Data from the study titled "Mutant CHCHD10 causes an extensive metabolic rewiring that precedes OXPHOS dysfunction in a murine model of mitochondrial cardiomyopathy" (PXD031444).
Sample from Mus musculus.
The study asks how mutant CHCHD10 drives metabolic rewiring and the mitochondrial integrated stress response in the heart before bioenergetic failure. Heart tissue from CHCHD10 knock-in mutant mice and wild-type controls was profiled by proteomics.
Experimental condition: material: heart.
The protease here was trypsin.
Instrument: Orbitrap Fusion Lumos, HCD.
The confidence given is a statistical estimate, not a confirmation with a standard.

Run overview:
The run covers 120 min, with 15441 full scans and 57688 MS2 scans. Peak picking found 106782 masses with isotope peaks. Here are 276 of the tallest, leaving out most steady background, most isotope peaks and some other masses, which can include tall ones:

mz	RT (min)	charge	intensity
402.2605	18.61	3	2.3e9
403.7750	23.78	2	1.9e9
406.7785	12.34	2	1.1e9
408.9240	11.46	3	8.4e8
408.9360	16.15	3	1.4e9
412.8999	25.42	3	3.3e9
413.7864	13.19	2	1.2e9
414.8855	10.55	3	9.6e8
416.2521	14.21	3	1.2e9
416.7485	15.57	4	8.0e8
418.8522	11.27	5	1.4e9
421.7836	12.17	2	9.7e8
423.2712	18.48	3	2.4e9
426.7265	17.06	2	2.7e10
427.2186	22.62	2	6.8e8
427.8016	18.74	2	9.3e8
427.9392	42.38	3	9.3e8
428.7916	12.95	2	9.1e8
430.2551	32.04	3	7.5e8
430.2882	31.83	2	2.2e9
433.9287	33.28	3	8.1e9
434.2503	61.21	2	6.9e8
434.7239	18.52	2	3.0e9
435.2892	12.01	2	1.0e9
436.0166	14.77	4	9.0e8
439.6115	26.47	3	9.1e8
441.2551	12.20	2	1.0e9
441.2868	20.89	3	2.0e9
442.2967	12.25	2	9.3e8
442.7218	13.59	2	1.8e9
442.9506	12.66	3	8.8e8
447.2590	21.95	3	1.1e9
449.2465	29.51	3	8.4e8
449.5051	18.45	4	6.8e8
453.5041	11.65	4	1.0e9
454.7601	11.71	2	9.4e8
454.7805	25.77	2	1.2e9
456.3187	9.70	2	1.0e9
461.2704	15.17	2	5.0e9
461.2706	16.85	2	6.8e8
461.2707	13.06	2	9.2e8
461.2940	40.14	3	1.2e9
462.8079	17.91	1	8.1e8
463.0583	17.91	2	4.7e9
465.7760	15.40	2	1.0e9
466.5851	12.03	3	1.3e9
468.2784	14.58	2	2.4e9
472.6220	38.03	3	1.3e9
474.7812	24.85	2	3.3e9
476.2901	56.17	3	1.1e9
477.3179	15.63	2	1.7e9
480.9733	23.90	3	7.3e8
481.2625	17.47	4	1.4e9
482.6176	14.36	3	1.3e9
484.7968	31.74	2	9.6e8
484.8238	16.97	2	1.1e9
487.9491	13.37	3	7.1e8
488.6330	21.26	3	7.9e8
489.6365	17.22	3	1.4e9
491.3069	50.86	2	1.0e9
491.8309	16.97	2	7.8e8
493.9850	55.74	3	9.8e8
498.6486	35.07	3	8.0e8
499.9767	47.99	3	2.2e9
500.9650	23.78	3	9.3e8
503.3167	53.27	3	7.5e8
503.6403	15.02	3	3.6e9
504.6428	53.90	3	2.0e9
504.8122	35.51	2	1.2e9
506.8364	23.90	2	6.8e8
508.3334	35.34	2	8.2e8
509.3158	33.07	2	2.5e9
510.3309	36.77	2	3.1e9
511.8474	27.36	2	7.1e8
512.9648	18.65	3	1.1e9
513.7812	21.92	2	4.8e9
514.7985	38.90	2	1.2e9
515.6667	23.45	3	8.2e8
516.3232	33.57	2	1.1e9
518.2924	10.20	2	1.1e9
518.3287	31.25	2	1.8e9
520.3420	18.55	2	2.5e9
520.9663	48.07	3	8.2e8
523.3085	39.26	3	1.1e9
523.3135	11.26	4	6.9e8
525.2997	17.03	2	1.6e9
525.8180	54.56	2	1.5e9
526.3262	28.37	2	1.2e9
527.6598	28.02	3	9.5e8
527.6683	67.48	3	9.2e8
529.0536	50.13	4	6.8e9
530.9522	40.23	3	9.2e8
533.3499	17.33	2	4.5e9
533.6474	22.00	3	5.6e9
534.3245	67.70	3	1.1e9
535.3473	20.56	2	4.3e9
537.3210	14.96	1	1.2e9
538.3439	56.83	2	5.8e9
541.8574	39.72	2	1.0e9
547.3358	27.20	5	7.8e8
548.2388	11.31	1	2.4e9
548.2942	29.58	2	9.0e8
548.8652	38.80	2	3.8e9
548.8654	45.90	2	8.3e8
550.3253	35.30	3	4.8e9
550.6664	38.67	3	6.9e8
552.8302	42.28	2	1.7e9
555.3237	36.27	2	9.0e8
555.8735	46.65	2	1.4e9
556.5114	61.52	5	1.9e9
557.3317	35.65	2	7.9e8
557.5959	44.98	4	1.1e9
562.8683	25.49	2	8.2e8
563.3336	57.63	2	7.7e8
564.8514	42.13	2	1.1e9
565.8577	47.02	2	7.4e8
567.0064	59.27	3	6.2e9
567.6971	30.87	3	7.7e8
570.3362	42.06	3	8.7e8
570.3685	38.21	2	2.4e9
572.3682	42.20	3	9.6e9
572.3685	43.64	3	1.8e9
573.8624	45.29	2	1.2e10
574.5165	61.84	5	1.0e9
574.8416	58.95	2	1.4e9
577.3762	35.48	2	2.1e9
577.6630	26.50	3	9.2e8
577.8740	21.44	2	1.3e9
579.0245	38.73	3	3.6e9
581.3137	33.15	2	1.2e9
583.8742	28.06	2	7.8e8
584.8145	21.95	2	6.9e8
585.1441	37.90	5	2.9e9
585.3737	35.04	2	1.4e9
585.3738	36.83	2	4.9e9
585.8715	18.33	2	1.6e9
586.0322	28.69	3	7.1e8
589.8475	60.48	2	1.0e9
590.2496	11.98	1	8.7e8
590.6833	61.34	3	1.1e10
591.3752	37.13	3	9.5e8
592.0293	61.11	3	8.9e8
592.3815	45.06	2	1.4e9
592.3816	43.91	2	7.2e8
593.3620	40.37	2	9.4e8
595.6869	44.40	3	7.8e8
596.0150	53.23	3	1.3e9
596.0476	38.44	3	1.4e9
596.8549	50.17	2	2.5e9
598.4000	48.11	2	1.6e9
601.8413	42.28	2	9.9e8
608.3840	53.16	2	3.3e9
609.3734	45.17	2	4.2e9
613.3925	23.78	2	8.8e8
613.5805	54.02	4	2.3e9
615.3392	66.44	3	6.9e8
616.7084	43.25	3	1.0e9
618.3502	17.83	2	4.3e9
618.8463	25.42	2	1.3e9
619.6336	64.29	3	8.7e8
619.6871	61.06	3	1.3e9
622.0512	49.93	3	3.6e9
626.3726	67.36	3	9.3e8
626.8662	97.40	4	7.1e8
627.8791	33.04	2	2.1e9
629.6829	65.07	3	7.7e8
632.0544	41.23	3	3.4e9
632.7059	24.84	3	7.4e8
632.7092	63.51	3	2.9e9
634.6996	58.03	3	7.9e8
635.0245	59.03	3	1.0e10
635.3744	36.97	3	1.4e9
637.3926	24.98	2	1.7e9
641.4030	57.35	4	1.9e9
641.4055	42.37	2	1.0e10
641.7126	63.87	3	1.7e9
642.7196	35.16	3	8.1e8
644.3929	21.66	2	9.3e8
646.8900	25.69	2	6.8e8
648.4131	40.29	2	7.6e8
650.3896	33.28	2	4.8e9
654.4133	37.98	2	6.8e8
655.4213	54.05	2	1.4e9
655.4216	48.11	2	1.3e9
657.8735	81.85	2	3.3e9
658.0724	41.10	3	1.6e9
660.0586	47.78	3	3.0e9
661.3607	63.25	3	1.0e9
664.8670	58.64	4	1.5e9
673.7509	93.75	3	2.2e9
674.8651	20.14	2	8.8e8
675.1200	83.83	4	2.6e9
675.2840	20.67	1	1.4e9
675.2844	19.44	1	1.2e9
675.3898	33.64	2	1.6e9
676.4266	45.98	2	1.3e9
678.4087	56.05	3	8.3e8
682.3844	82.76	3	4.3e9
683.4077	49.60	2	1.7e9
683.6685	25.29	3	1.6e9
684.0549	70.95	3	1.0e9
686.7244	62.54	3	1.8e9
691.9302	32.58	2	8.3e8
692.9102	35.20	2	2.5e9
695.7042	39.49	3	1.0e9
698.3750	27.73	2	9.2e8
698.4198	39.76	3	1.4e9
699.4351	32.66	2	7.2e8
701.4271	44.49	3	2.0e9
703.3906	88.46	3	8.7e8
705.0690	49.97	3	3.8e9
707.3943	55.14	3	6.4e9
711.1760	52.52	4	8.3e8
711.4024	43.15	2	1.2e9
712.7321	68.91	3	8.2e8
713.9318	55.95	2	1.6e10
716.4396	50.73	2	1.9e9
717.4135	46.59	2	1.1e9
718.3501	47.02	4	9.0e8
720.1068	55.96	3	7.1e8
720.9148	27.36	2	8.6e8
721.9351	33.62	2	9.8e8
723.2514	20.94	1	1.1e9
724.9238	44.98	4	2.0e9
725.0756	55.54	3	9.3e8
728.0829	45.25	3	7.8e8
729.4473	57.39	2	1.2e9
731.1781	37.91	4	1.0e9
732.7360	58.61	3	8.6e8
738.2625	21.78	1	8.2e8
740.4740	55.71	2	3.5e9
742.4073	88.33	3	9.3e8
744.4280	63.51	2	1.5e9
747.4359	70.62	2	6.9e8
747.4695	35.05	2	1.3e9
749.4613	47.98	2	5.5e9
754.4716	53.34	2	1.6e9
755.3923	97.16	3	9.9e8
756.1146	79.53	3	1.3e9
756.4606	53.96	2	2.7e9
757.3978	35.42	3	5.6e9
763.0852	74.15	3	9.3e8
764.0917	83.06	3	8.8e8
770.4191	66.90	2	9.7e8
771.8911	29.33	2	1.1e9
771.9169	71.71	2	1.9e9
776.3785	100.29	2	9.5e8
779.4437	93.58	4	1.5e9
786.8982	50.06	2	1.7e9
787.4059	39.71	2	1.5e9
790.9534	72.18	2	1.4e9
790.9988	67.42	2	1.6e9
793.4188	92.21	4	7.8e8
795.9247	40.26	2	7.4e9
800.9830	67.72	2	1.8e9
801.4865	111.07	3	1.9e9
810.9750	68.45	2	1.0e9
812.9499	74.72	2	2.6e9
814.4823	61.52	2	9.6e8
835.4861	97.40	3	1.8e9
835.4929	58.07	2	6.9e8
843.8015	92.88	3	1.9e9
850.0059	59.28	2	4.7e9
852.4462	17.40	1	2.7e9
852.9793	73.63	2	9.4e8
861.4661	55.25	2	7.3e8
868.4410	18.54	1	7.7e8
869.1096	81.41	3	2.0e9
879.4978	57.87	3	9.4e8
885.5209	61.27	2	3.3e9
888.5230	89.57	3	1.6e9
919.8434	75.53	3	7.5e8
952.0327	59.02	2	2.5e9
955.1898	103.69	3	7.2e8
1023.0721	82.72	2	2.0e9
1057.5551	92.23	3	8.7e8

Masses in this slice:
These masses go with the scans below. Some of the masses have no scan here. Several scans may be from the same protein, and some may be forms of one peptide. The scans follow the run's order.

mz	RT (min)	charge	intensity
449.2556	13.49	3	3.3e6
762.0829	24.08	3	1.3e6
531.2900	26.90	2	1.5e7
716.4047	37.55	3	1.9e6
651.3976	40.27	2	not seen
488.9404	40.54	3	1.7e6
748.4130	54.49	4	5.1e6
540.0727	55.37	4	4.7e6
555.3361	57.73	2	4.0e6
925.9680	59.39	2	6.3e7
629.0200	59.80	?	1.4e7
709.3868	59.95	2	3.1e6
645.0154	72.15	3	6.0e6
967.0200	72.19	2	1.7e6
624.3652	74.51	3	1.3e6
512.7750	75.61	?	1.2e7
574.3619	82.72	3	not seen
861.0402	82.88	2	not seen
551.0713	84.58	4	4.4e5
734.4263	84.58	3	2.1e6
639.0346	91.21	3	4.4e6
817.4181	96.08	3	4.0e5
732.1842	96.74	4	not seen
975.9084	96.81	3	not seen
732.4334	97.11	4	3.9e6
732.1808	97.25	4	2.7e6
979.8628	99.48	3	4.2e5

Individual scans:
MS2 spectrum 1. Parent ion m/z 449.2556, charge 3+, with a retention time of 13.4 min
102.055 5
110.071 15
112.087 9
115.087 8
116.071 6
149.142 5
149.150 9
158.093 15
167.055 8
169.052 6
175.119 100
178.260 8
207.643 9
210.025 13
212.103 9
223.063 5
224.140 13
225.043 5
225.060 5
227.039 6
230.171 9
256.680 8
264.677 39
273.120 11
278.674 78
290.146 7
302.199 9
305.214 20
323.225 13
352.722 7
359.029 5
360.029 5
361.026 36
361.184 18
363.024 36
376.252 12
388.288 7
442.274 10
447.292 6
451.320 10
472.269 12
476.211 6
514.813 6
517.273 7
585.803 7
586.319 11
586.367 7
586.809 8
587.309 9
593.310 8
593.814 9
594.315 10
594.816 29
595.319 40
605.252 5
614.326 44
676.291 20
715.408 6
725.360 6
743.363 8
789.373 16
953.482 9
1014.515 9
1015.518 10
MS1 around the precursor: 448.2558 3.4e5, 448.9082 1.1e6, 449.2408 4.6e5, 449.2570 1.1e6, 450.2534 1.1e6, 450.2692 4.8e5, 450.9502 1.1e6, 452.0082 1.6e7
Fragment assignments:
mz,ion
175.119,y1
290.146,y2
517.273,y4
614.326,y5
743.363,y6
376.252,b1
447.292,b2
302.199,b3 2+
472.269,b6 2+
586.319,b8 2+
158.093,y1-NH3
273.120,y2-NH3
725.360,y6-H2O
953.482,y8-NH3
586.367,b3-NH3
715.408,b4-NH3
102.055,immonium E
112.087,immonium R-NH3
305.214,tag ion
Best hit: (tmtpro)-AAREPNIDR
How sure: high
Other possibilities: none

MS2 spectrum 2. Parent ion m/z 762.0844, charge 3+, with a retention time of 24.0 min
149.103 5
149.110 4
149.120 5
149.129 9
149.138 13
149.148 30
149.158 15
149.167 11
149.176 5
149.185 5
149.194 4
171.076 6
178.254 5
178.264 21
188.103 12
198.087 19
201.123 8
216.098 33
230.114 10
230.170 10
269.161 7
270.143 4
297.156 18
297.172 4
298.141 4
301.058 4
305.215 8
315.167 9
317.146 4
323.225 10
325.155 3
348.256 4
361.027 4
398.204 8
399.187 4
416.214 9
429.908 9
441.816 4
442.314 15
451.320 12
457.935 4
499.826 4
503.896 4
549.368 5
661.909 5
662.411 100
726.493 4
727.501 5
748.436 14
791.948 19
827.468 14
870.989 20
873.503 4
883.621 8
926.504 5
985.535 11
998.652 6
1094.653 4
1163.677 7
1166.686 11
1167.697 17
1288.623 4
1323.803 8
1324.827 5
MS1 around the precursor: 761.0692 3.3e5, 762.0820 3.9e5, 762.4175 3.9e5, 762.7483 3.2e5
Fragment assignments:
mz,ion
451.320,y1
883.621,y2
442.314,y2 2+
998.652,y3
499.826,y3 2+
549.368,y4 2+
1323.803,y6
662.411,y6 2+
748.436,y8 2+
791.948,y9 2+
827.468,y10 2+
870.989,y11 2+
985.535,y13 2+
216.098,b2
315.167,b3
416.214,b4
926.504,y12-NH3 2+
198.087,b2-H2O
297.156,b3-H2O
298.141,b3-NH3
398.204,b4-H2O
399.187,b4-NH3
188.103,a2
201.123,int(TV)
230.114,int(TQ)
317.146,int(TQS)
873.503,int(PEVDK(tmtpro))
305.215,tag ion
Best hit: NTVTQSASGDPEVDK(tmtpro)K(tmtpro)
How sure: high
Other possibilities: none

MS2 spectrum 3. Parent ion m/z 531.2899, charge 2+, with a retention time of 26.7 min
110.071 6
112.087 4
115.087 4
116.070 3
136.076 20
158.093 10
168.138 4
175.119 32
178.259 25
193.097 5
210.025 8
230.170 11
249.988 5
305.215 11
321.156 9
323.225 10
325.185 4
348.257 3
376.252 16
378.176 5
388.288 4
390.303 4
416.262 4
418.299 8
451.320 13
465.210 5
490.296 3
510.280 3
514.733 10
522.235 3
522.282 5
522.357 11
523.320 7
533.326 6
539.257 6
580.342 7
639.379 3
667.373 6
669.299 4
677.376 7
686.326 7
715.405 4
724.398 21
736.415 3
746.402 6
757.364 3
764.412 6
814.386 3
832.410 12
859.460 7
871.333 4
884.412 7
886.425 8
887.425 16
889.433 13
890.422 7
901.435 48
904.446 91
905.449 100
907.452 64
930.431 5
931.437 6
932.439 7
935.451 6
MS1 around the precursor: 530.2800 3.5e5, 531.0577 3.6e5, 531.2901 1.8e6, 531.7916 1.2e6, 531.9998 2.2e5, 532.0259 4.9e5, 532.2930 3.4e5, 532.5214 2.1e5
Fragment assignments:
mz,ion
175.119,y1
539.257,y5
686.326,y6
376.252,b1
523.320,b2
580.342,b3
667.373,b4
724.398,b5
158.093,y1-NH3
321.156,y2-NH3
378.176,y3-NH3
465.210,y4-NH3
522.235,y5-NH3
669.299,y6-NH3
348.257,a1
639.379,a4
522.282,prec-H2O 2+
112.087,immonium R-NH3
136.076,immonium Y
305.215,tag ion
Best hit: (tmtpro)-AFGSGYR
How sure: high
Other possibilities: none

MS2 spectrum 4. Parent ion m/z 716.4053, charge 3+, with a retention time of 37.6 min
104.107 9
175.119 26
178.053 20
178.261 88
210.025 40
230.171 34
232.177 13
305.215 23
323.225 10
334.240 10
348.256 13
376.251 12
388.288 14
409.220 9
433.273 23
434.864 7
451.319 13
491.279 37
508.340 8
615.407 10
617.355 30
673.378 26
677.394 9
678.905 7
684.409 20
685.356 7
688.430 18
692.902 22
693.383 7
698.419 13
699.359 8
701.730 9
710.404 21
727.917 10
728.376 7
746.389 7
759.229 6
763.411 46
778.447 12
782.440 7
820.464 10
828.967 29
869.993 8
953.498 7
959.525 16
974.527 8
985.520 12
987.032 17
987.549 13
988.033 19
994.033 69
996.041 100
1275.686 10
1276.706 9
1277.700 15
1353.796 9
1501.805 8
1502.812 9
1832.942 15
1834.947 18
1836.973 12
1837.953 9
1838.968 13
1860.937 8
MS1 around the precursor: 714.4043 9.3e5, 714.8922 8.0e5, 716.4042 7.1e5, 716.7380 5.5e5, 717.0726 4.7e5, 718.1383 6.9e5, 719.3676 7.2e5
Fragment assignments:
mz,ion
175.119,y1
409.220,y3
763.411,y7
1353.796,y10
677.394,y10 2+
727.917,y11 2+
778.447,y12 2+
828.967,y13 2+
376.251,b1
491.279,b2
693.383,b4
692.902,b8 2+
820.464,b11 2+
869.993,b12 2+
746.389,y7-NH3
348.256,a1
710.404,prec-H2O 3+
688.430,int(GTK(tmtpro)P)
305.215,tag ion
Best hit: (tmtpro)-ADTTTGTK(tmtpro)PTGVFSR
How sure: high
Other possibilities: none

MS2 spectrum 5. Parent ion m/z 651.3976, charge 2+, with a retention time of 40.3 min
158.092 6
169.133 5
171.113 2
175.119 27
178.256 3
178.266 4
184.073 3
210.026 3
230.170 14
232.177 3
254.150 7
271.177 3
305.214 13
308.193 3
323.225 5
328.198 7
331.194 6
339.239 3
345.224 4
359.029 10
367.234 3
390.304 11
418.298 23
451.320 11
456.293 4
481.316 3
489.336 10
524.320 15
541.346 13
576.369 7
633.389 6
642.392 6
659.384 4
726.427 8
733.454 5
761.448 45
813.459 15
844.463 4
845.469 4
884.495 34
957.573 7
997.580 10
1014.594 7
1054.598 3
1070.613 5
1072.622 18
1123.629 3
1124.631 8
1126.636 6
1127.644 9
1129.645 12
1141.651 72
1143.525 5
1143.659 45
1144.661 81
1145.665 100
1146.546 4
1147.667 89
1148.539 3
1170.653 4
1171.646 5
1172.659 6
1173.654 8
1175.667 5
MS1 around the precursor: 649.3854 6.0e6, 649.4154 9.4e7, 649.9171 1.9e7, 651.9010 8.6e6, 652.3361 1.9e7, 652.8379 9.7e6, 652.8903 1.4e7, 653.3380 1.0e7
Fragment assignments:
mz,ion
175.119,y1
345.224,y3
541.346,y5
271.177,y5 2+
726.427,y7
813.459,y8
884.495,y9
418.298,b1
489.336,b2
576.369,b3
633.389,b4
761.448,b5
957.573,b7
1014.594,b8
158.092,y1-NH3
328.198,y3-NH3
524.320,y5-NH3
390.304,a1
733.454,a5
642.392,prec-H2O 2+
254.150,int(PVG)
367.234,int(PVGL)
305.214,tag ion
Best hit: (tmtpro)-LASGQPVGLR
How sure: high
Other possibilities: none

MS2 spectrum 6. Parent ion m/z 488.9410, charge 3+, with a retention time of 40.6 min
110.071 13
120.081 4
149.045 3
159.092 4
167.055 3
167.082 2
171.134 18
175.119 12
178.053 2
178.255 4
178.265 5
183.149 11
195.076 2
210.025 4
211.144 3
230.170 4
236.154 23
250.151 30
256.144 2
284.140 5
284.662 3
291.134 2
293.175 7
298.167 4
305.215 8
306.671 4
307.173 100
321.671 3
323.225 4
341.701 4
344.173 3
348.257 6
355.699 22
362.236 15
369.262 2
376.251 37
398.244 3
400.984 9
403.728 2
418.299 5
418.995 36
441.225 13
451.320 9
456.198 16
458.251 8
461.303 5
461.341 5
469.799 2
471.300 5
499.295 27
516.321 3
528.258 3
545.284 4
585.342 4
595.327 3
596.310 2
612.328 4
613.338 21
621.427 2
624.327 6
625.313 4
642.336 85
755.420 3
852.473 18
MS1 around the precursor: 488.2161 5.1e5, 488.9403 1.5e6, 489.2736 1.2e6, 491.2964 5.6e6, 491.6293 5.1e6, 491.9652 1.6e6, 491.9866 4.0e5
Fragment assignments:
mz,ion
175.119,y1
458.251,y3
545.284,y4
642.336,y5
321.671,y5 2+
755.420,y6
852.473,y7
362.236,b1
499.295,b2
250.151,b2 2+
613.338,b3
307.173,b3 2+
355.699,b4 2+
344.173,y2-NH3
441.225,y3-NH3
528.258,y4-NH3
624.327,y5-H2O
625.313,y5-NH3
595.327,b3-H2O
596.310,b3-NH3
298.167,b3-H2O 2+
403.728,b5-NH3 2+
471.300,a2
585.342,a3
183.149,int(PL-CO)
211.144,int(PL)
256.144,int(PW-CO)
284.140,int(PW)
110.071,immonium H
159.092,immonium W
305.215,tag ion
Best hit: (tmtpro)-GHNPLPSPWR
How sure: high
Other possibilities: none

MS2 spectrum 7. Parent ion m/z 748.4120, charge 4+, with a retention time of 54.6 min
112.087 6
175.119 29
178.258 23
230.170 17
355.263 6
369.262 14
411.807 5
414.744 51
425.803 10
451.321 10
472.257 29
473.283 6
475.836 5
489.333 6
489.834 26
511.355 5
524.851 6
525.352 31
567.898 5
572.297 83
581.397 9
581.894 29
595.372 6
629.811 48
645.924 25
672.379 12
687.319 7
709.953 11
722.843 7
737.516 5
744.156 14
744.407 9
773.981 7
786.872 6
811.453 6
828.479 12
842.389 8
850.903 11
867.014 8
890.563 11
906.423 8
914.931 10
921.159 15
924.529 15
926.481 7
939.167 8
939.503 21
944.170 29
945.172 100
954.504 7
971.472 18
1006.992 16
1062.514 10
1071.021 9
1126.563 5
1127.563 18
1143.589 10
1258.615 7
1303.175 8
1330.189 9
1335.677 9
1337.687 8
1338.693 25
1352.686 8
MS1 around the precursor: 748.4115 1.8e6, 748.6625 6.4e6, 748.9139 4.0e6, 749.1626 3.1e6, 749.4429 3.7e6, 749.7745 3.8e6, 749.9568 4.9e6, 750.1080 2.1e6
Fragment assignments:
mz,ion
175.119,y1
473.283,y4
672.379,y6
828.479,y7
414.744,y7 2+
472.257,y8 2+
1143.589,y10
572.297,y10 2+
1258.615,y11
629.811,y11 2+
687.319,y12 2+
722.843,y13 2+
786.872,y14 2+
850.903,y15 2+
914.931,y16 2+
971.472,y17 2+
1006.992,y18 2+
1071.021,y19 2+
1127.563,y20 2+
737.516,b1
369.262,b1 2+
425.803,b2 2+
489.834,b3 2+
525.352,b4 2+
581.894,b5 2+
645.924,b6 2+
709.953,b7 2+
773.981,b8 2+
867.014,b10 2+
924.529,b11 2+
939.503,b20 3+
811.453,y7-NH3
926.481,y8-NH3
1126.563,y10-NH3
842.389,y15-NH3 2+
906.423,y16-NH3 2+
1062.514,y19-NH3 2+
744.156,prec-NH3 4+
112.087,immonium R-NH3
744.407,prec-NH3 4+ isotope
Best hit: (tmtpro)-K(tmtpro)IQALQQQADDAEDRAQGLQR
How sure: high
Other possibilities: none

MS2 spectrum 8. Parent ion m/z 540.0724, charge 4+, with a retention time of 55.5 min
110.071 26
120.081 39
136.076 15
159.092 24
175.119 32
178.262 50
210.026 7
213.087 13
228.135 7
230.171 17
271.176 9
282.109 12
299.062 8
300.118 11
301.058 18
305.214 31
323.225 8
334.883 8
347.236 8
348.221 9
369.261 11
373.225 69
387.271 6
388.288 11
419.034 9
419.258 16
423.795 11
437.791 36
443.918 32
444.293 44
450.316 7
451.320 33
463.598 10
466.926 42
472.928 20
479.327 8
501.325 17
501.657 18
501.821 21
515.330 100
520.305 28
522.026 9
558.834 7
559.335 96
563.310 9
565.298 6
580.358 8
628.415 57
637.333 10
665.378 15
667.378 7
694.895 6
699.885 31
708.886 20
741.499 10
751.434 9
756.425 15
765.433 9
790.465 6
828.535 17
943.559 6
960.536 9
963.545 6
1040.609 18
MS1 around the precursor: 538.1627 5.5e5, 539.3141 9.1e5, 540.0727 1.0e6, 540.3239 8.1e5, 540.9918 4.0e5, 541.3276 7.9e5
Fragment assignments:
mz,ion
175.119,y1
387.271,y3
444.293,y4
515.330,y5
628.415,y6
741.499,y7
828.535,y8
943.559,y9
1040.609,y10
369.261,b1 2+
437.791,b2 2+
501.821,b3 2+
334.883,b3 3+
559.335,b4 2+
373.225,b4 3+
665.378,b6 2+
443.918,b6 3+
708.886,b7 2+
472.928,b7 3+
765.433,b8 2+
271.176,y2-NH3
699.885,b7-H2O 2+
756.425,b8-H2O 2+
213.087,int(DP)
228.135,int(AGV)
282.109,int(PDS-H2O)
300.118,int(PDS)
110.071,immonium H
305.214,tag ion
Best hit: (tmtpro)-K(tmtpro)HQDPDSLIAGVIR
How sure: high
Other possibilities: none

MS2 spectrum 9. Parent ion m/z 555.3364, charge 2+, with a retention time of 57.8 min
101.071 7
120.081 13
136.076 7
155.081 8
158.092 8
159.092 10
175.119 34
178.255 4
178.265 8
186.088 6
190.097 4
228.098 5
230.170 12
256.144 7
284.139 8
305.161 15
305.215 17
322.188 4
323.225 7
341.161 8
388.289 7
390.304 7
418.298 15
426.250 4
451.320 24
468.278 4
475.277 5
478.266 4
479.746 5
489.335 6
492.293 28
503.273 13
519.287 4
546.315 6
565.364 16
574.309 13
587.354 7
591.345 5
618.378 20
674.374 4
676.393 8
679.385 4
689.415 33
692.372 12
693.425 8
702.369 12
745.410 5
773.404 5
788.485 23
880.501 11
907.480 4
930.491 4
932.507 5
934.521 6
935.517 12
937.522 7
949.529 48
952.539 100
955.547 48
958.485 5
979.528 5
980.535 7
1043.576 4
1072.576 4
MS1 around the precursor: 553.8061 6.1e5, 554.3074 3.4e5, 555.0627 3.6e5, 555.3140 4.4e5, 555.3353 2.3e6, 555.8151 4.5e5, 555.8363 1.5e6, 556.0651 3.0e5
Fragment assignments:
mz,ion
175.119,y1
322.188,y2
492.293,y4
692.372,y6
418.298,b1
489.335,b2
618.378,b3
689.415,b4
788.485,b5
158.092,y1-NH3
305.161,y2-NH3
390.304,a1
120.081,immonium F
305.215,tag ion
Best hit: (tmtpro)-IAEAVFR
How sure: high
Other possibilities: none

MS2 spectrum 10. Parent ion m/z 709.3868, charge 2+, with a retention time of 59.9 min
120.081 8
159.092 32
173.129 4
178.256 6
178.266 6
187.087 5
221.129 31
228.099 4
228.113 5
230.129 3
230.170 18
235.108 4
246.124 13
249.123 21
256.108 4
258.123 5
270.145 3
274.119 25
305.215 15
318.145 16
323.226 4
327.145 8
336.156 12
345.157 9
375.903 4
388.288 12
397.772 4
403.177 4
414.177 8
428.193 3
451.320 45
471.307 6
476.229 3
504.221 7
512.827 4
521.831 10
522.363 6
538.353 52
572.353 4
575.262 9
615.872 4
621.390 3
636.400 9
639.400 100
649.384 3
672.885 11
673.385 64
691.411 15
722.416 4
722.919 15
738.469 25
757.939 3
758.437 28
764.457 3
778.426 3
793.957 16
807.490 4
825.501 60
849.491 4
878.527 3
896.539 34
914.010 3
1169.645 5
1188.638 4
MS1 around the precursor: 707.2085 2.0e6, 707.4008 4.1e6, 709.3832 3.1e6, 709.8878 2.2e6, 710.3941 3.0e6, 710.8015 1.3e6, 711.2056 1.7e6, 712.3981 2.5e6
Fragment assignments:
mz,ion
451.320,y1
538.353,y2
639.400,y3
738.469,y4
825.501,y5
896.539,y6
1169.645,y8
249.123,b2
336.156,b3
621.390,y3-H2O
807.490,y5-H2O
878.527,y6-H2O
318.145,b3-H2O
504.221,b4-H2O
575.262,b5-H2O
221.129,a2
230.129,int(WA-CO)
235.108,int(FS)
246.124,int(SW-CO)
256.108,int(SW-H2O)
258.123,int(WA)
274.119,int(SW)
327.145,int(SWA-H2O)
345.157,int(SWA)
120.081,immonium F
159.092,immonium W
305.215,tag ion
Best hit: TFSWASVTSK(tmtpro)
How sure: high
Other possibilities: none

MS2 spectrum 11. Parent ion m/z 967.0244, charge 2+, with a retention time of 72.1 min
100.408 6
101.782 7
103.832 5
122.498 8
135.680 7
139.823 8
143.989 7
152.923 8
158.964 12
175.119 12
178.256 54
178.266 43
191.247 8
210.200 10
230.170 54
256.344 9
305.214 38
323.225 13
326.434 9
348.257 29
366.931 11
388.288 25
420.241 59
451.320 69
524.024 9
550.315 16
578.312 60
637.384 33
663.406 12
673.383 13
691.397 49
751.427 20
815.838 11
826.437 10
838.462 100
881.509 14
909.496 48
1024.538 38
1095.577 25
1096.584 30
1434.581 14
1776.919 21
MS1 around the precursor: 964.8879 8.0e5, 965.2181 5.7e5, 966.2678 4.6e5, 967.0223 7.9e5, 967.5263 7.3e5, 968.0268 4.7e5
Fragment assignments:
mz,ion
451.320,y1
637.384,y3
751.427,y4
1024.538,y6
420.241,b1
578.312,b3
691.397,b4
838.462,b5
909.496,b6
1095.577,b7
673.383,b4-H2O
550.315,a3
881.509,a6
305.214,tag ion
1096.584,b7 isotope
Best hit: (tmtpro)-DGTLFAWSNGEK(tmtpro)
How sure: high
Other possibilities: none

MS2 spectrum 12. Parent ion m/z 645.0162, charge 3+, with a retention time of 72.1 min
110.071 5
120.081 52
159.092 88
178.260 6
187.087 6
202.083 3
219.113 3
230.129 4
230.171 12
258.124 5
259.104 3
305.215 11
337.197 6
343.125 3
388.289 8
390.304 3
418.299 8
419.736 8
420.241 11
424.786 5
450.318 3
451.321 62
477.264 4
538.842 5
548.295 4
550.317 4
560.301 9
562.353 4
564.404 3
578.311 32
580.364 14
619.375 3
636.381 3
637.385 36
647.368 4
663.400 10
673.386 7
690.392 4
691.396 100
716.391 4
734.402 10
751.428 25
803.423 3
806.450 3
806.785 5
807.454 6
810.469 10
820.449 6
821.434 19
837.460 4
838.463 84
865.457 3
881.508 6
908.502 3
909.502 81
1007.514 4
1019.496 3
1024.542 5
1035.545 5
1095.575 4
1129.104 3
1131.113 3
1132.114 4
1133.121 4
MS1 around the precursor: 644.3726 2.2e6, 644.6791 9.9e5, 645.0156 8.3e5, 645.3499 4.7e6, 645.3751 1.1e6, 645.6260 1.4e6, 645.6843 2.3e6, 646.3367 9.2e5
The same neutral mass as scan 11, at another charge and at about the same time. The peaks in common include scan 11's b4, b5, b6, b7, y1, y3, y4 and y6.
Fragment assignments:
mz,ion
451.321,y1
580.364,y2
637.385,y3
751.428,y4
419.736,y5 2+
1024.542,y6
548.295,y7 2+
420.241,b1
477.264,b2
578.311,b3
691.396,b4
838.463,b5
909.502,b6
1095.575,b7
562.353,y2-H2O
619.375,y3-H2O
734.402,y4-NH3
821.434,y5-NH3
1007.514,y6-NH3
560.301,b3-H2O
673.386,b4-H2O
820.449,b5-H2O
550.317,a3
663.400,a4
810.469,a5
881.508,a6
202.083,int(SN)
219.113,int(FA)
230.129,int(AW-CO)
258.124,int(AW)
259.104,int(SNG)
120.081,immonium F
159.092,immonium W
305.215,tag ion
Best hit: (tmtpro)-DGTLFAWSNGEK(tmtpro)
How sure: high
Other possibilities: none

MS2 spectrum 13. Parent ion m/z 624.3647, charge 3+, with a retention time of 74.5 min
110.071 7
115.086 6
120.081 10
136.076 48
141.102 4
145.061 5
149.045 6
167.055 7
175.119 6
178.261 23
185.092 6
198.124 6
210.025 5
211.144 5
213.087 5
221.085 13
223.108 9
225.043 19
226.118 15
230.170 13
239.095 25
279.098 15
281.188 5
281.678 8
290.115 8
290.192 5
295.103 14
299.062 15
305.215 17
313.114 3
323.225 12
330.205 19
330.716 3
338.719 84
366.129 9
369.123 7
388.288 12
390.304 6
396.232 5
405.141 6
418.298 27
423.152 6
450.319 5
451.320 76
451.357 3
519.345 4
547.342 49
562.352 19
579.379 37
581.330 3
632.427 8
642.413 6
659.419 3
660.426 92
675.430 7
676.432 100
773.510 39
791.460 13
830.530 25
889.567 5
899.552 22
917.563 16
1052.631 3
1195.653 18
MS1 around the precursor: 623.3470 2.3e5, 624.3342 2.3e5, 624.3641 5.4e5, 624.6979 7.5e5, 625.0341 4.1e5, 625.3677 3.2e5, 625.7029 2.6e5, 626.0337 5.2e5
Fragment assignments:
mz,ion
451.320,y1
579.379,y2
290.192,y2 2+
676.432,y3
338.719,y3 2+
791.460,y4
396.232,y4 2+
418.298,b1
547.342,b2
660.426,b3
773.510,b4
830.530,b5
917.563,b6
1195.653,b8
562.352,y2-NH3
281.678,y2-NH3 2+
330.205,y3-NH3 2+
642.413,b3-H2O
899.552,b6-H2O
390.304,a1
519.345,a2
632.427,a3
889.567,a6
145.061,int(GS)
185.092,int(DP-CO)
198.124,int(PQ-CO)
213.087,int(DP)
226.118,int(PQ)
279.098,int(YD)
366.129,int(SYD)
423.152,int(GSYD)
136.076,immonium Y
305.215,tag ion
Best hit: (tmtpro)-IELLGSYDPQK(tmtpro)
How sure: high
Other possibilities: none

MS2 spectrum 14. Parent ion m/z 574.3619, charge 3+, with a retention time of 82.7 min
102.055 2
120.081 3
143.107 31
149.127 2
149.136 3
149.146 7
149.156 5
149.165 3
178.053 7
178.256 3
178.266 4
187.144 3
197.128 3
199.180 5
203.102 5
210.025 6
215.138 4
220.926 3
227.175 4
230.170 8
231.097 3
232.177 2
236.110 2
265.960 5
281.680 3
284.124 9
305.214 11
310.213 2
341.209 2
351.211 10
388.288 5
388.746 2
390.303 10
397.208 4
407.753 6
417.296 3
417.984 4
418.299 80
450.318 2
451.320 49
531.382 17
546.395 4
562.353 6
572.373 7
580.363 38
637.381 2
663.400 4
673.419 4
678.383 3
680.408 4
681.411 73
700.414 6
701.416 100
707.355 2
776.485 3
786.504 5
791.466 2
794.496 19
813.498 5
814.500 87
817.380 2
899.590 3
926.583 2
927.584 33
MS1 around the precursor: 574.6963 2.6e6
Fragment assignments:
mz,ion
451.320,y1
580.363,y2
681.411,y3
341.209,y3 2+
794.496,y4
418.299,b1
572.373,b3
701.416,b4
814.500,b5
927.584,b6
562.353,y2-H2O
281.680,y2-H2O 2+
663.400,y3-H2O
776.485,y4-H2O
388.746,y4-H2O 2+
390.303,a1
673.419,a4
786.504,a5
899.590,a6
187.144,int(IT-CO)
197.128,int(IT-H2O)
199.180,int(LL-CO)
203.102,int(TE-CO)
215.138,int(IT)
227.175,int(LL)
231.097,int(TE)
284.124,int(PGE)
397.208,int(PGEL)
102.055,immonium E
305.214,tag ion
Best hit: (tmtpro)-LPGELLITEK(tmtpro)
How sure: high
Other possibilities: none

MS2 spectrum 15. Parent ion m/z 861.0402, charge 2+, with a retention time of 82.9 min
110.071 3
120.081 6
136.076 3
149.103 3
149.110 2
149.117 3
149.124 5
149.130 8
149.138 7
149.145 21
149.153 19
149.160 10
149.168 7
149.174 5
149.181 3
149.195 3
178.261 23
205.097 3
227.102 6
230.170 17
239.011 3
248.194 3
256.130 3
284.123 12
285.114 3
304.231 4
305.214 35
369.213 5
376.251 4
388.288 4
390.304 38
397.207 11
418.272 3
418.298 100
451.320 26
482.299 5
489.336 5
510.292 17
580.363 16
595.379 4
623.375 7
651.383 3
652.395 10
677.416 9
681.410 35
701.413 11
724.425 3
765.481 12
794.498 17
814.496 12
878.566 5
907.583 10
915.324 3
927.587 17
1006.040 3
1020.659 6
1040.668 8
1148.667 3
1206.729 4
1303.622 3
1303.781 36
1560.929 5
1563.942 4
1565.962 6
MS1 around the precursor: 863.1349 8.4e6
The same neutral mass as scan 14, at another charge and at about the same time. The peaks in common include scan 14's b1, b4, b5, b6, y1, y2, y3 and y4.
Fragment assignments:
mz,ion
451.320,y1
580.363,y2
681.410,y3
794.498,y4
907.583,y5
1020.659,y6
1206.729,y8
1303.781,y9
652.395,y9 2+
418.298,b1
701.413,b4
814.496,b5
927.587,b6
1040.668,b7
390.304,a1
284.123,int(PGE)
397.207,int(PGEL)
510.292,int(PGELL)
623.375,int(PGELLI)
305.214,tag ion
Best hit: (tmtpro)-LPGELLITEK(tmtpro)
How sure: high
Other possibilities: none

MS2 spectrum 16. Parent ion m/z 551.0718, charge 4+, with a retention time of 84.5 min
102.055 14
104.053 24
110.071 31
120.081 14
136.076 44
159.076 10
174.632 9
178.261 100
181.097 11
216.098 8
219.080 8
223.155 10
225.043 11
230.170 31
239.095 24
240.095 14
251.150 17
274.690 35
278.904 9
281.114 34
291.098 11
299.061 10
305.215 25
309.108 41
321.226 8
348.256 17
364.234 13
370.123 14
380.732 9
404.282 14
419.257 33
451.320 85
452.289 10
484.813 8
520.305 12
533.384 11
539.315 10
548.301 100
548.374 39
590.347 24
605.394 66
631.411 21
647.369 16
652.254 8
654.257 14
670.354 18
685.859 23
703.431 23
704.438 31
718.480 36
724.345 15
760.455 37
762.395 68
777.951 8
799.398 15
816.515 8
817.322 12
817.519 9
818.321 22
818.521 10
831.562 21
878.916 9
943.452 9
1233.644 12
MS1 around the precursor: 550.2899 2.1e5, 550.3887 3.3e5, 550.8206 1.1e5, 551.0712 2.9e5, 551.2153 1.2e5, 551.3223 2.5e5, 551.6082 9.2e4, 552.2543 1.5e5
Fragment assignments:
mz,ion
451.320,y1
548.374,y2
274.690,y2 2+
605.394,y3
718.480,y4
831.562,y5
484.813,y6 2+
777.951,y11 2+
419.257,b1
548.301,b2
647.369,b3
762.395,b4
1233.644,b8
685.859,b9 2+
520.305,a2
223.155,int(LH-CO)
251.150,int(LH)
364.234,int(LHL)
102.055,immonium E
104.053,immonium M
110.071,immonium H
305.215,tag ion
Best hit: (tmtpro)-NEVDMQVLHLLGPK(tmtpro)
How sure: high
Other possibilities: none

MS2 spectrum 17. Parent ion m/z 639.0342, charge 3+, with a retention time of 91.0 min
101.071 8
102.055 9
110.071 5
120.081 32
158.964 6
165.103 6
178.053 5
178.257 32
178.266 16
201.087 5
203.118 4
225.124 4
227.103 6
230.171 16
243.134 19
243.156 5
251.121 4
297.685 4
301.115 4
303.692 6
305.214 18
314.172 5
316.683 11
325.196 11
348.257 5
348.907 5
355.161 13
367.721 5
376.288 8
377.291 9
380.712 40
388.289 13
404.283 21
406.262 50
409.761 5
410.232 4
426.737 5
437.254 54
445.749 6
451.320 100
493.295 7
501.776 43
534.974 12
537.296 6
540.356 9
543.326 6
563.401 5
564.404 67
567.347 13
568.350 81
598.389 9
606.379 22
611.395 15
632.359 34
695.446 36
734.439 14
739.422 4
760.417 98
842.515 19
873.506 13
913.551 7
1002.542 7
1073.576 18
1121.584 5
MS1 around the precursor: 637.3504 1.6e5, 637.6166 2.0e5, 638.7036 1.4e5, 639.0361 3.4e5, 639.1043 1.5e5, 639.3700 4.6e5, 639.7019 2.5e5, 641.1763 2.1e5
Fragment assignments:
mz,ion
451.320,y1
564.404,y2
695.446,y3
842.515,y4
913.551,y5
406.262,b1
632.359,b3
760.417,b4
873.506,b5
1002.542,b6
1073.576,b7
201.087,int(EA)
225.124,int(LE-H2O)
227.103,int(PE)
243.134,int(LE)
314.172,int(LEA)
355.161,int(PEQ)
101.071,immonium Q
102.055,immonium E
120.081,immonium F
305.214,tag ion
Best hit: (tmtpro)-TPEQLEAFMLK(tmtpro)
How sure: high
Other possibilities: none

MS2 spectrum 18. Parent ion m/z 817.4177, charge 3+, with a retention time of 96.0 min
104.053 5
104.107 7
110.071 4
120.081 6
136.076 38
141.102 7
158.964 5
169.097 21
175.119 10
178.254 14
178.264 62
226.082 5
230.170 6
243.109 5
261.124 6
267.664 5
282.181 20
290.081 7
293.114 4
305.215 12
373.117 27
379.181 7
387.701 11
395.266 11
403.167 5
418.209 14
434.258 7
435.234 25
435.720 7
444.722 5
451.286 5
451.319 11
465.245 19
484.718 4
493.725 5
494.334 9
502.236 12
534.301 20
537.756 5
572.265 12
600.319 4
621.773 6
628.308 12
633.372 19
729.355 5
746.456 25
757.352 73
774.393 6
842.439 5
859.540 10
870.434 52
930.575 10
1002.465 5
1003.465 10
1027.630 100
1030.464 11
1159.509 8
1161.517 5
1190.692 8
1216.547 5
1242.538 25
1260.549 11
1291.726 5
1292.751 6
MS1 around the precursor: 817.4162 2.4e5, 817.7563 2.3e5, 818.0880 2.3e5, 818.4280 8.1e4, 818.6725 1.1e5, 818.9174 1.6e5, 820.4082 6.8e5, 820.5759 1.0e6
Fragment assignments:
mz,ion
175.119,y1
435.234,y3
534.301,y4
633.372,y5
746.456,y6
859.540,y7
930.575,y8
1027.630,y9
1190.692,y10
465.245,b1
628.308,b2
757.352,b3
870.434,b4
1030.464,b5
1159.509,b6
1260.549,b7
418.209,y3-NH3
1242.538,b7-H2O
600.319,a2
729.355,a3
842.439,a4
1002.465,a5
141.102,int(PA-CO)
169.097,int(PA)
261.124,int(YP)
282.181,int(PAL)
290.081,int(C(cam)E)
293.114,int(YE)
395.266,int(PALL)
403.167,int(ELC(cam))
494.334,int(PALLV)
136.076,immonium Y
305.215,tag ion
Best hit: (tmtpro)-C(cam)YELC(cam)ETYPALLVVPYR
How sure: high
Other possibilities: none

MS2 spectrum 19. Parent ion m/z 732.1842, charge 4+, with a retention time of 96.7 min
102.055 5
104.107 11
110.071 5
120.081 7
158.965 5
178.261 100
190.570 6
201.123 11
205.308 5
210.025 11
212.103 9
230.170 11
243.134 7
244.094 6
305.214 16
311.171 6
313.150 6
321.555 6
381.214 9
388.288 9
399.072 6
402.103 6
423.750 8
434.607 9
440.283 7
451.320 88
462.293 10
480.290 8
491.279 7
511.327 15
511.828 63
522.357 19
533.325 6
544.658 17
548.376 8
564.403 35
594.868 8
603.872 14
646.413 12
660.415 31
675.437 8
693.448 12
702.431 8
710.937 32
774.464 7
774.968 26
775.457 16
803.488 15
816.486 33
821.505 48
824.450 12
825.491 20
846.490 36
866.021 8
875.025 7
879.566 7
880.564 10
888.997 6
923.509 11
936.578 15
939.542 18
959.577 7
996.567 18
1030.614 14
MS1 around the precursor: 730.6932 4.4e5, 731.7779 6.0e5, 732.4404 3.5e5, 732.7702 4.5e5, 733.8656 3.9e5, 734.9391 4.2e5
Fragment assignments:
mz,ion
451.320,y1
564.403,y2
693.448,y3
821.505,y5
491.279,b2
462.293,b3 2+
511.828,b4 2+
603.872,b6 2+
660.415,b7 2+
710.937,b8 2+
774.968,b9 2+
825.491,b10 2+
875.025,b11 2+
939.542,b12 2+
996.567,b13 2+
675.437,y3-H2O
803.488,y5-H2O
1030.614,y7-H2O
594.868,b6-H2O 2+
816.486,b10-H2O 2+
866.021,b11-H2O 2+
201.123,int(SL)
243.134,int(EL)
244.094,int(EN)
102.055,immonium E
305.214,tag ion
Best hit: (tmtpro)-ADK(tmtpro)VPSLTQTVENIGAELK(tmtpro)
How sure: high
Other possibilities: none

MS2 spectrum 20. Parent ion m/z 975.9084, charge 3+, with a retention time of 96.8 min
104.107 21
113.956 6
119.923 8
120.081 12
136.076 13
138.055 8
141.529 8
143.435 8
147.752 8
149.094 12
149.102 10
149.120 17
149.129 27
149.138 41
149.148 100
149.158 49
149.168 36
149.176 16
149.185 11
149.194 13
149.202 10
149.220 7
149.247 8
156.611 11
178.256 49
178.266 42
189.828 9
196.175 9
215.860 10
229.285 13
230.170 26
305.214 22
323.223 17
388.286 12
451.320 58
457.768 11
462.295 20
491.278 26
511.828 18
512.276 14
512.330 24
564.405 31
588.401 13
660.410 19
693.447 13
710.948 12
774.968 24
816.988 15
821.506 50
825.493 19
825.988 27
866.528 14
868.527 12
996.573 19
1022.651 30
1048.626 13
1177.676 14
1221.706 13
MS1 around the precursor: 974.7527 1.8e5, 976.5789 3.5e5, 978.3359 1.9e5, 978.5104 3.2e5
The same neutral mass as scan 19, at another charge and at about the same time. Recurring here: scan 19's b7 2+, b9 2+, b10 2+, b13 2+, y1, y2, y3 and y5.
Fragment assignments:
mz,ion
451.320,y1
564.405,y2
693.447,y3
821.506,y5
1048.626,y7
1177.676,y8
491.278,b2
462.295,b3 2+
1022.651,b4
511.828,b4 2+
660.410,b7 2+
774.968,b9 2+
825.493,b10 2+
996.573,b13 2+
305.214,tag ion
825.988,b10 2+ isotope
Best hit: (tmtpro)-ADK(tmtpro)VPSLTQTVENIGAELK(tmtpro)
How sure: high
Other possibilities: none

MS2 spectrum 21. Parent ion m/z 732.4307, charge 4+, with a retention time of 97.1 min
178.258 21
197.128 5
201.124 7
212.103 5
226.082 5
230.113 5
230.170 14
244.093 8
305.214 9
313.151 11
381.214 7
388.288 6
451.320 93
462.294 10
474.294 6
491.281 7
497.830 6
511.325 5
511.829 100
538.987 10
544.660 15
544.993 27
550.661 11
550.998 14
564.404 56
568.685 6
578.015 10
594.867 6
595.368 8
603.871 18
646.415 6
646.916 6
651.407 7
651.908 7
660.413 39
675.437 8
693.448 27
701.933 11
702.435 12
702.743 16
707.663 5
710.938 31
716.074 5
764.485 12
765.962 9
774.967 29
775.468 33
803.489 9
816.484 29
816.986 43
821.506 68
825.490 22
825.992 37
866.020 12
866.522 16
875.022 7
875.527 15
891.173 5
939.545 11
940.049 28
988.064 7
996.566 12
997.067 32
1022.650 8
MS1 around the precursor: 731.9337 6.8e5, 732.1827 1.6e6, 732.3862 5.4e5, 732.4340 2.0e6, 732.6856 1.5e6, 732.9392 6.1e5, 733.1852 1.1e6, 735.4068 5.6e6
Compared with scan 19, the neutral mass is about 0.99 Da heavier. The peaks in common include that scan's b9 2+, b10 2+, b11 2+, b12 2+, y1, y2, y3 and y5. Shifted by that mass, divided by the ion's charge: scan 19's b13 2+ to 997.067.
Fragment assignments:
mz,ion
451.320,y1
564.404,y2
693.448,y3
764.485,y4
821.506,y5
491.281,b2
462.294,b3 2+
1022.650,b4
511.829,b4 2+
603.871,b6 2+
660.413,b7 2+
710.938,b8 2+
774.967,b9 2+
825.490,b10 2+
875.022,b11 2+
939.545,b12 2+
997.067,b13 2+
675.437,y3-H2O
803.489,y5-H2O
594.867,b6-H2O 2+
651.407,b7-H2O 2+
701.933,b8-H2O 2+
765.962,b9-H2O 2+
816.484,b10-H2O 2+
866.020,b11-H2O 2+
197.128,int(VP)
201.124,int(SL)
212.103,int(TQ-H2O)
230.113,int(TQ)
305.214,tag ion
595.368,b6-H2O 2+ isotope
651.908,b7-H2O 2+ isotope
702.435,b8-H2O 2+ isotope
775.468,b9 2+ isotope
816.986,b10-H2O 2+ isotope
825.992,b10 2+ isotope
866.522,b11-H2O 2+ isotope
875.527,b11 2+ isotope
Best hit: (tmtpro)-ADK(tmtpro)VPSLTQTVEN(deam)IGAELK(tmtpro)
How sure: low
Other possibilities: (tmtpro)-ADK(tmtpro)VPSLTQTVENIGAELK(tmtpro) with an M+1 precursor, low

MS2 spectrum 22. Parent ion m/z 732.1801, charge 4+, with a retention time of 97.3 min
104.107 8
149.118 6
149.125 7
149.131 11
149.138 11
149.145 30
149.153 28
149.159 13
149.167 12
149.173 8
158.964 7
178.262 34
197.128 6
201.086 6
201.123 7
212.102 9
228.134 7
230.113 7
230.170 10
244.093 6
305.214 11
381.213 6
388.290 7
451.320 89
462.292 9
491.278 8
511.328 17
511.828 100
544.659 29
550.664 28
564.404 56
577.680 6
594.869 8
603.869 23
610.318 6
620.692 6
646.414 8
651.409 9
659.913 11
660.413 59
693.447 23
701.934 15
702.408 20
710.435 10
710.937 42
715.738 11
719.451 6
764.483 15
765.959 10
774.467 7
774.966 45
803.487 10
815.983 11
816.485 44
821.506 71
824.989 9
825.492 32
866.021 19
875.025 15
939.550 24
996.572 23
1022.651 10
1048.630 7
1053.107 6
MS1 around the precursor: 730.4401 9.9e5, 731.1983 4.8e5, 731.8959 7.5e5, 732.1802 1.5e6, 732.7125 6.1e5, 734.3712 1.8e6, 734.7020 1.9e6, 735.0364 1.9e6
The same neutral mass as scan 20, at another charge and at about the same time. Shared peaks include scan 20's b9 2+, b10 2+, b13 2+, y1, y2, y3, y5 and y7.
Fragment assignments:
mz,ion
451.320,y1
564.404,y2
693.447,y3
764.483,y4
821.506,y5
1048.630,y7
491.278,b2
462.292,b3 2+
1022.651,b4
511.828,b4 2+
603.869,b6 2+
660.413,b7 2+
710.937,b8 2+
774.966,b9 2+
825.492,b10 2+
875.025,b11 2+
939.550,b12 2+
996.572,b13 2+
1053.107,b14 2+
803.487,y5-H2O
594.869,b6-H2O 2+
651.409,b7-H2O 2+
701.934,b8-H2O 2+
765.959,b9-H2O 2+
816.485,b10-H2O 2+
866.021,b11-H2O 2+
197.128,int(VP)
201.086,int(AE)
201.123,int(SL)
212.102,int(TQ-H2O)
228.134,int(NI)
230.113,int(TQ)
244.093,int(EN)
305.214,tag ion
Best hit: (tmtpro)-ADK(tmtpro)VPSLTQTVENIGAELK(tmtpro)
How sure: high
Other possibilities: none

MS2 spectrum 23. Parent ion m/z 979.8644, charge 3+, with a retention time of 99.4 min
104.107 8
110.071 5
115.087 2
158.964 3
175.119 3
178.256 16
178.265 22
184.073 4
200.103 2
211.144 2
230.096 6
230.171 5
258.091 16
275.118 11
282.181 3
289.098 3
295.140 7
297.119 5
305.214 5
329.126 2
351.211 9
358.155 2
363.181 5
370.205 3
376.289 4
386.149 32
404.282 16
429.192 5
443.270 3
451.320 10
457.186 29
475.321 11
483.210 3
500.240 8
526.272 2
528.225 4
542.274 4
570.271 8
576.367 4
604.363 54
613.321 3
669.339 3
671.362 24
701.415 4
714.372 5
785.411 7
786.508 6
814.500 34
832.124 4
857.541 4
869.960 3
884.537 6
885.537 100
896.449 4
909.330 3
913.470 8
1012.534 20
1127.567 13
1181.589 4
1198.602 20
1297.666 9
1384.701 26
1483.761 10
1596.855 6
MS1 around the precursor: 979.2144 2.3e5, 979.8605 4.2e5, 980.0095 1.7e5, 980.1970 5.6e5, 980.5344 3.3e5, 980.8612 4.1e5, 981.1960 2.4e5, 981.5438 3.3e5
Fragment assignments:
mz,ion
175.119,y1
363.181,y3
500.240,y4
613.321,y5
714.372,y6
785.411,y7
913.470,y8
1012.534,y9
1127.567,y10
1198.602,y11
1297.666,y12
1384.701,y13
1483.761,y14
1596.855,y15
404.282,b1
475.321,b2
604.363,b3
701.415,b4
814.500,b5
885.537,b6
483.210,y4-NH3
896.449,y8-NH3
376.289,a1
576.367,a3
786.508,a5
857.541,a6
200.103,int(QA)
211.144,int(PL)
230.096,int(PC(cam)-CO)
258.091,int(PC(cam))
282.181,int(PLA)
289.098,int(C(cam)Q)
329.126,int(APC(cam))
386.149,int(PC(cam)Q)
457.186,int(APC(cam)Q)
570.271,int(PC(cam)QAL)
669.339,int(PC(cam)QALV)
110.071,immonium H
305.214,tag ion
Best hit: (tmtpro)-VAEPLAPC(cam)QALVSVADVQATLHGMR
How sure: high
Other possibilities: none

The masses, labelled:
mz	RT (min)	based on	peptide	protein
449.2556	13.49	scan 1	(tmtpro)-AAREPNIDR	Eif4b
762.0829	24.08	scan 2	NTVTQSASGDPEVDK(tmtpro)K(tmtpro)	Eif2a
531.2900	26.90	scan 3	(tmtpro)-AFGSGYR	Eif4b
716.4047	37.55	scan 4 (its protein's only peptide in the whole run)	(tmtpro)-ADTTTGTK(tmtpro)PTGVFSR	Uncharacterized protein C19orf47 homolog (Q8R3Y5) (rests on one peptide)
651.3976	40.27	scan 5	(tmtpro)-LASGQPVGLR	Qars1
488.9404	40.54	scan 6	(tmtpro)-GHNPLPSPWR	Qars1
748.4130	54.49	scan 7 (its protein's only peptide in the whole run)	(tmtpro)-K(tmtpro)IQALQQQADDAEDRAQGLQR	Tpm4 (rests on one peptide)
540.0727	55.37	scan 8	(tmtpro)-K(tmtpro)HQDPDSLIAGVIR	Tbc1d17
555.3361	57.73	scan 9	(tmtpro)-IAEAVFR	Acp1
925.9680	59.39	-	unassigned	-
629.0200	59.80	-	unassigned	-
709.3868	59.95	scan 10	TFSWASVTSK(tmtpro)	G3bp1
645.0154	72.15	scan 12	(tmtpro)-DGTLFAWSNGEK(tmtpro)	Eif2a
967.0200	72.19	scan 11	(tmtpro)-DGTLFAWSNGEK(tmtpro)	Eif2a
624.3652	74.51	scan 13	(tmtpro)-IELLGSYDPQK(tmtpro)	Acp1
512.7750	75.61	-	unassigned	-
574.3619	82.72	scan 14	(tmtpro)-LPGELLITEK(tmtpro)	Mtm1
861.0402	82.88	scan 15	(tmtpro)-LPGELLITEK(tmtpro)	Mtm1
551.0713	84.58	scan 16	(tmtpro)-NEVDMQVLHLLGPK(tmtpro)	Qars1
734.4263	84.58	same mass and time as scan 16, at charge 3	(tmtpro)-NEVDMQVLHLLGPK(tmtpro)	Qars1
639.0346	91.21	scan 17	(tmtpro)-TPEQLEAFMLK(tmtpro)	Slc30a9
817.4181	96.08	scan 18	(tmtpro)-C(cam)YELC(cam)ETYPALLVVPYR	Mtm1
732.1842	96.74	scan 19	(tmtpro)-ADK(tmtpro)VPSLTQTVENIGAELK(tmtpro)	Slc30a9
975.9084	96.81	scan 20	(tmtpro)-ADK(tmtpro)VPSLTQTVENIGAELK(tmtpro)	Slc30a9
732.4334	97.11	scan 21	(tmtpro)-ADK(tmtpro)VPSLTQTVEN(deam)IGAELK(tmtpro) (modification uncertain)	Slc30a9
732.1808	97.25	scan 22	(tmtpro)-ADK(tmtpro)VPSLTQTVENIGAELK(tmtpro)	Slc30a9
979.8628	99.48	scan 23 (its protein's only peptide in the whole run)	(tmtpro)-VAEPLAPC(cam)QALVSVADVQATLHGMR	Ppp6r1 (rests on one peptide)

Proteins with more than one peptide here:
- Scans 1 and 3: 2 peptides of Eukaryotic translation initiation factor 4B (Eif4b, Q8BGD9). These scans cover residues 79-87 and 280-286 of its 611 residues.
- Scans 2, 11 and 12: 2 peptides of Eukaryotic translation initiation factor 2A (Eif2a, Q8BJW6). These scans cover residues 47-58 and 517-532 of its 581 residues.
- Scans 5, 6 and 16: 3 peptides of Glutamine--tRNA ligase (Qars1, Q8BML9). These scans cover residues 167-180, 367-376 and 630-639 of its 775 residues.
- Scans 9 and 13: 2 peptides of Low molecular weight phosphotyrosine protein phosphatase (Acp1, Q9D358). These scans cover residues 22-28 and 114-124 of its 158 residues.
- Scans 14, 15 and 18: 2 peptides of Myotubularin (Mtm1, Q9Z2C5). These scans cover residues 38-47 and 191-207 of its 603 residues.
- Scans 17, 19, 20, 21 and 22: 2 peptides of Proton-coupled zinc antiporter SLC30A9, mitochondrial (Slc30a9, Q5IRJ6). These scans cover residues 81-99 and 522-532 of its 567 residues.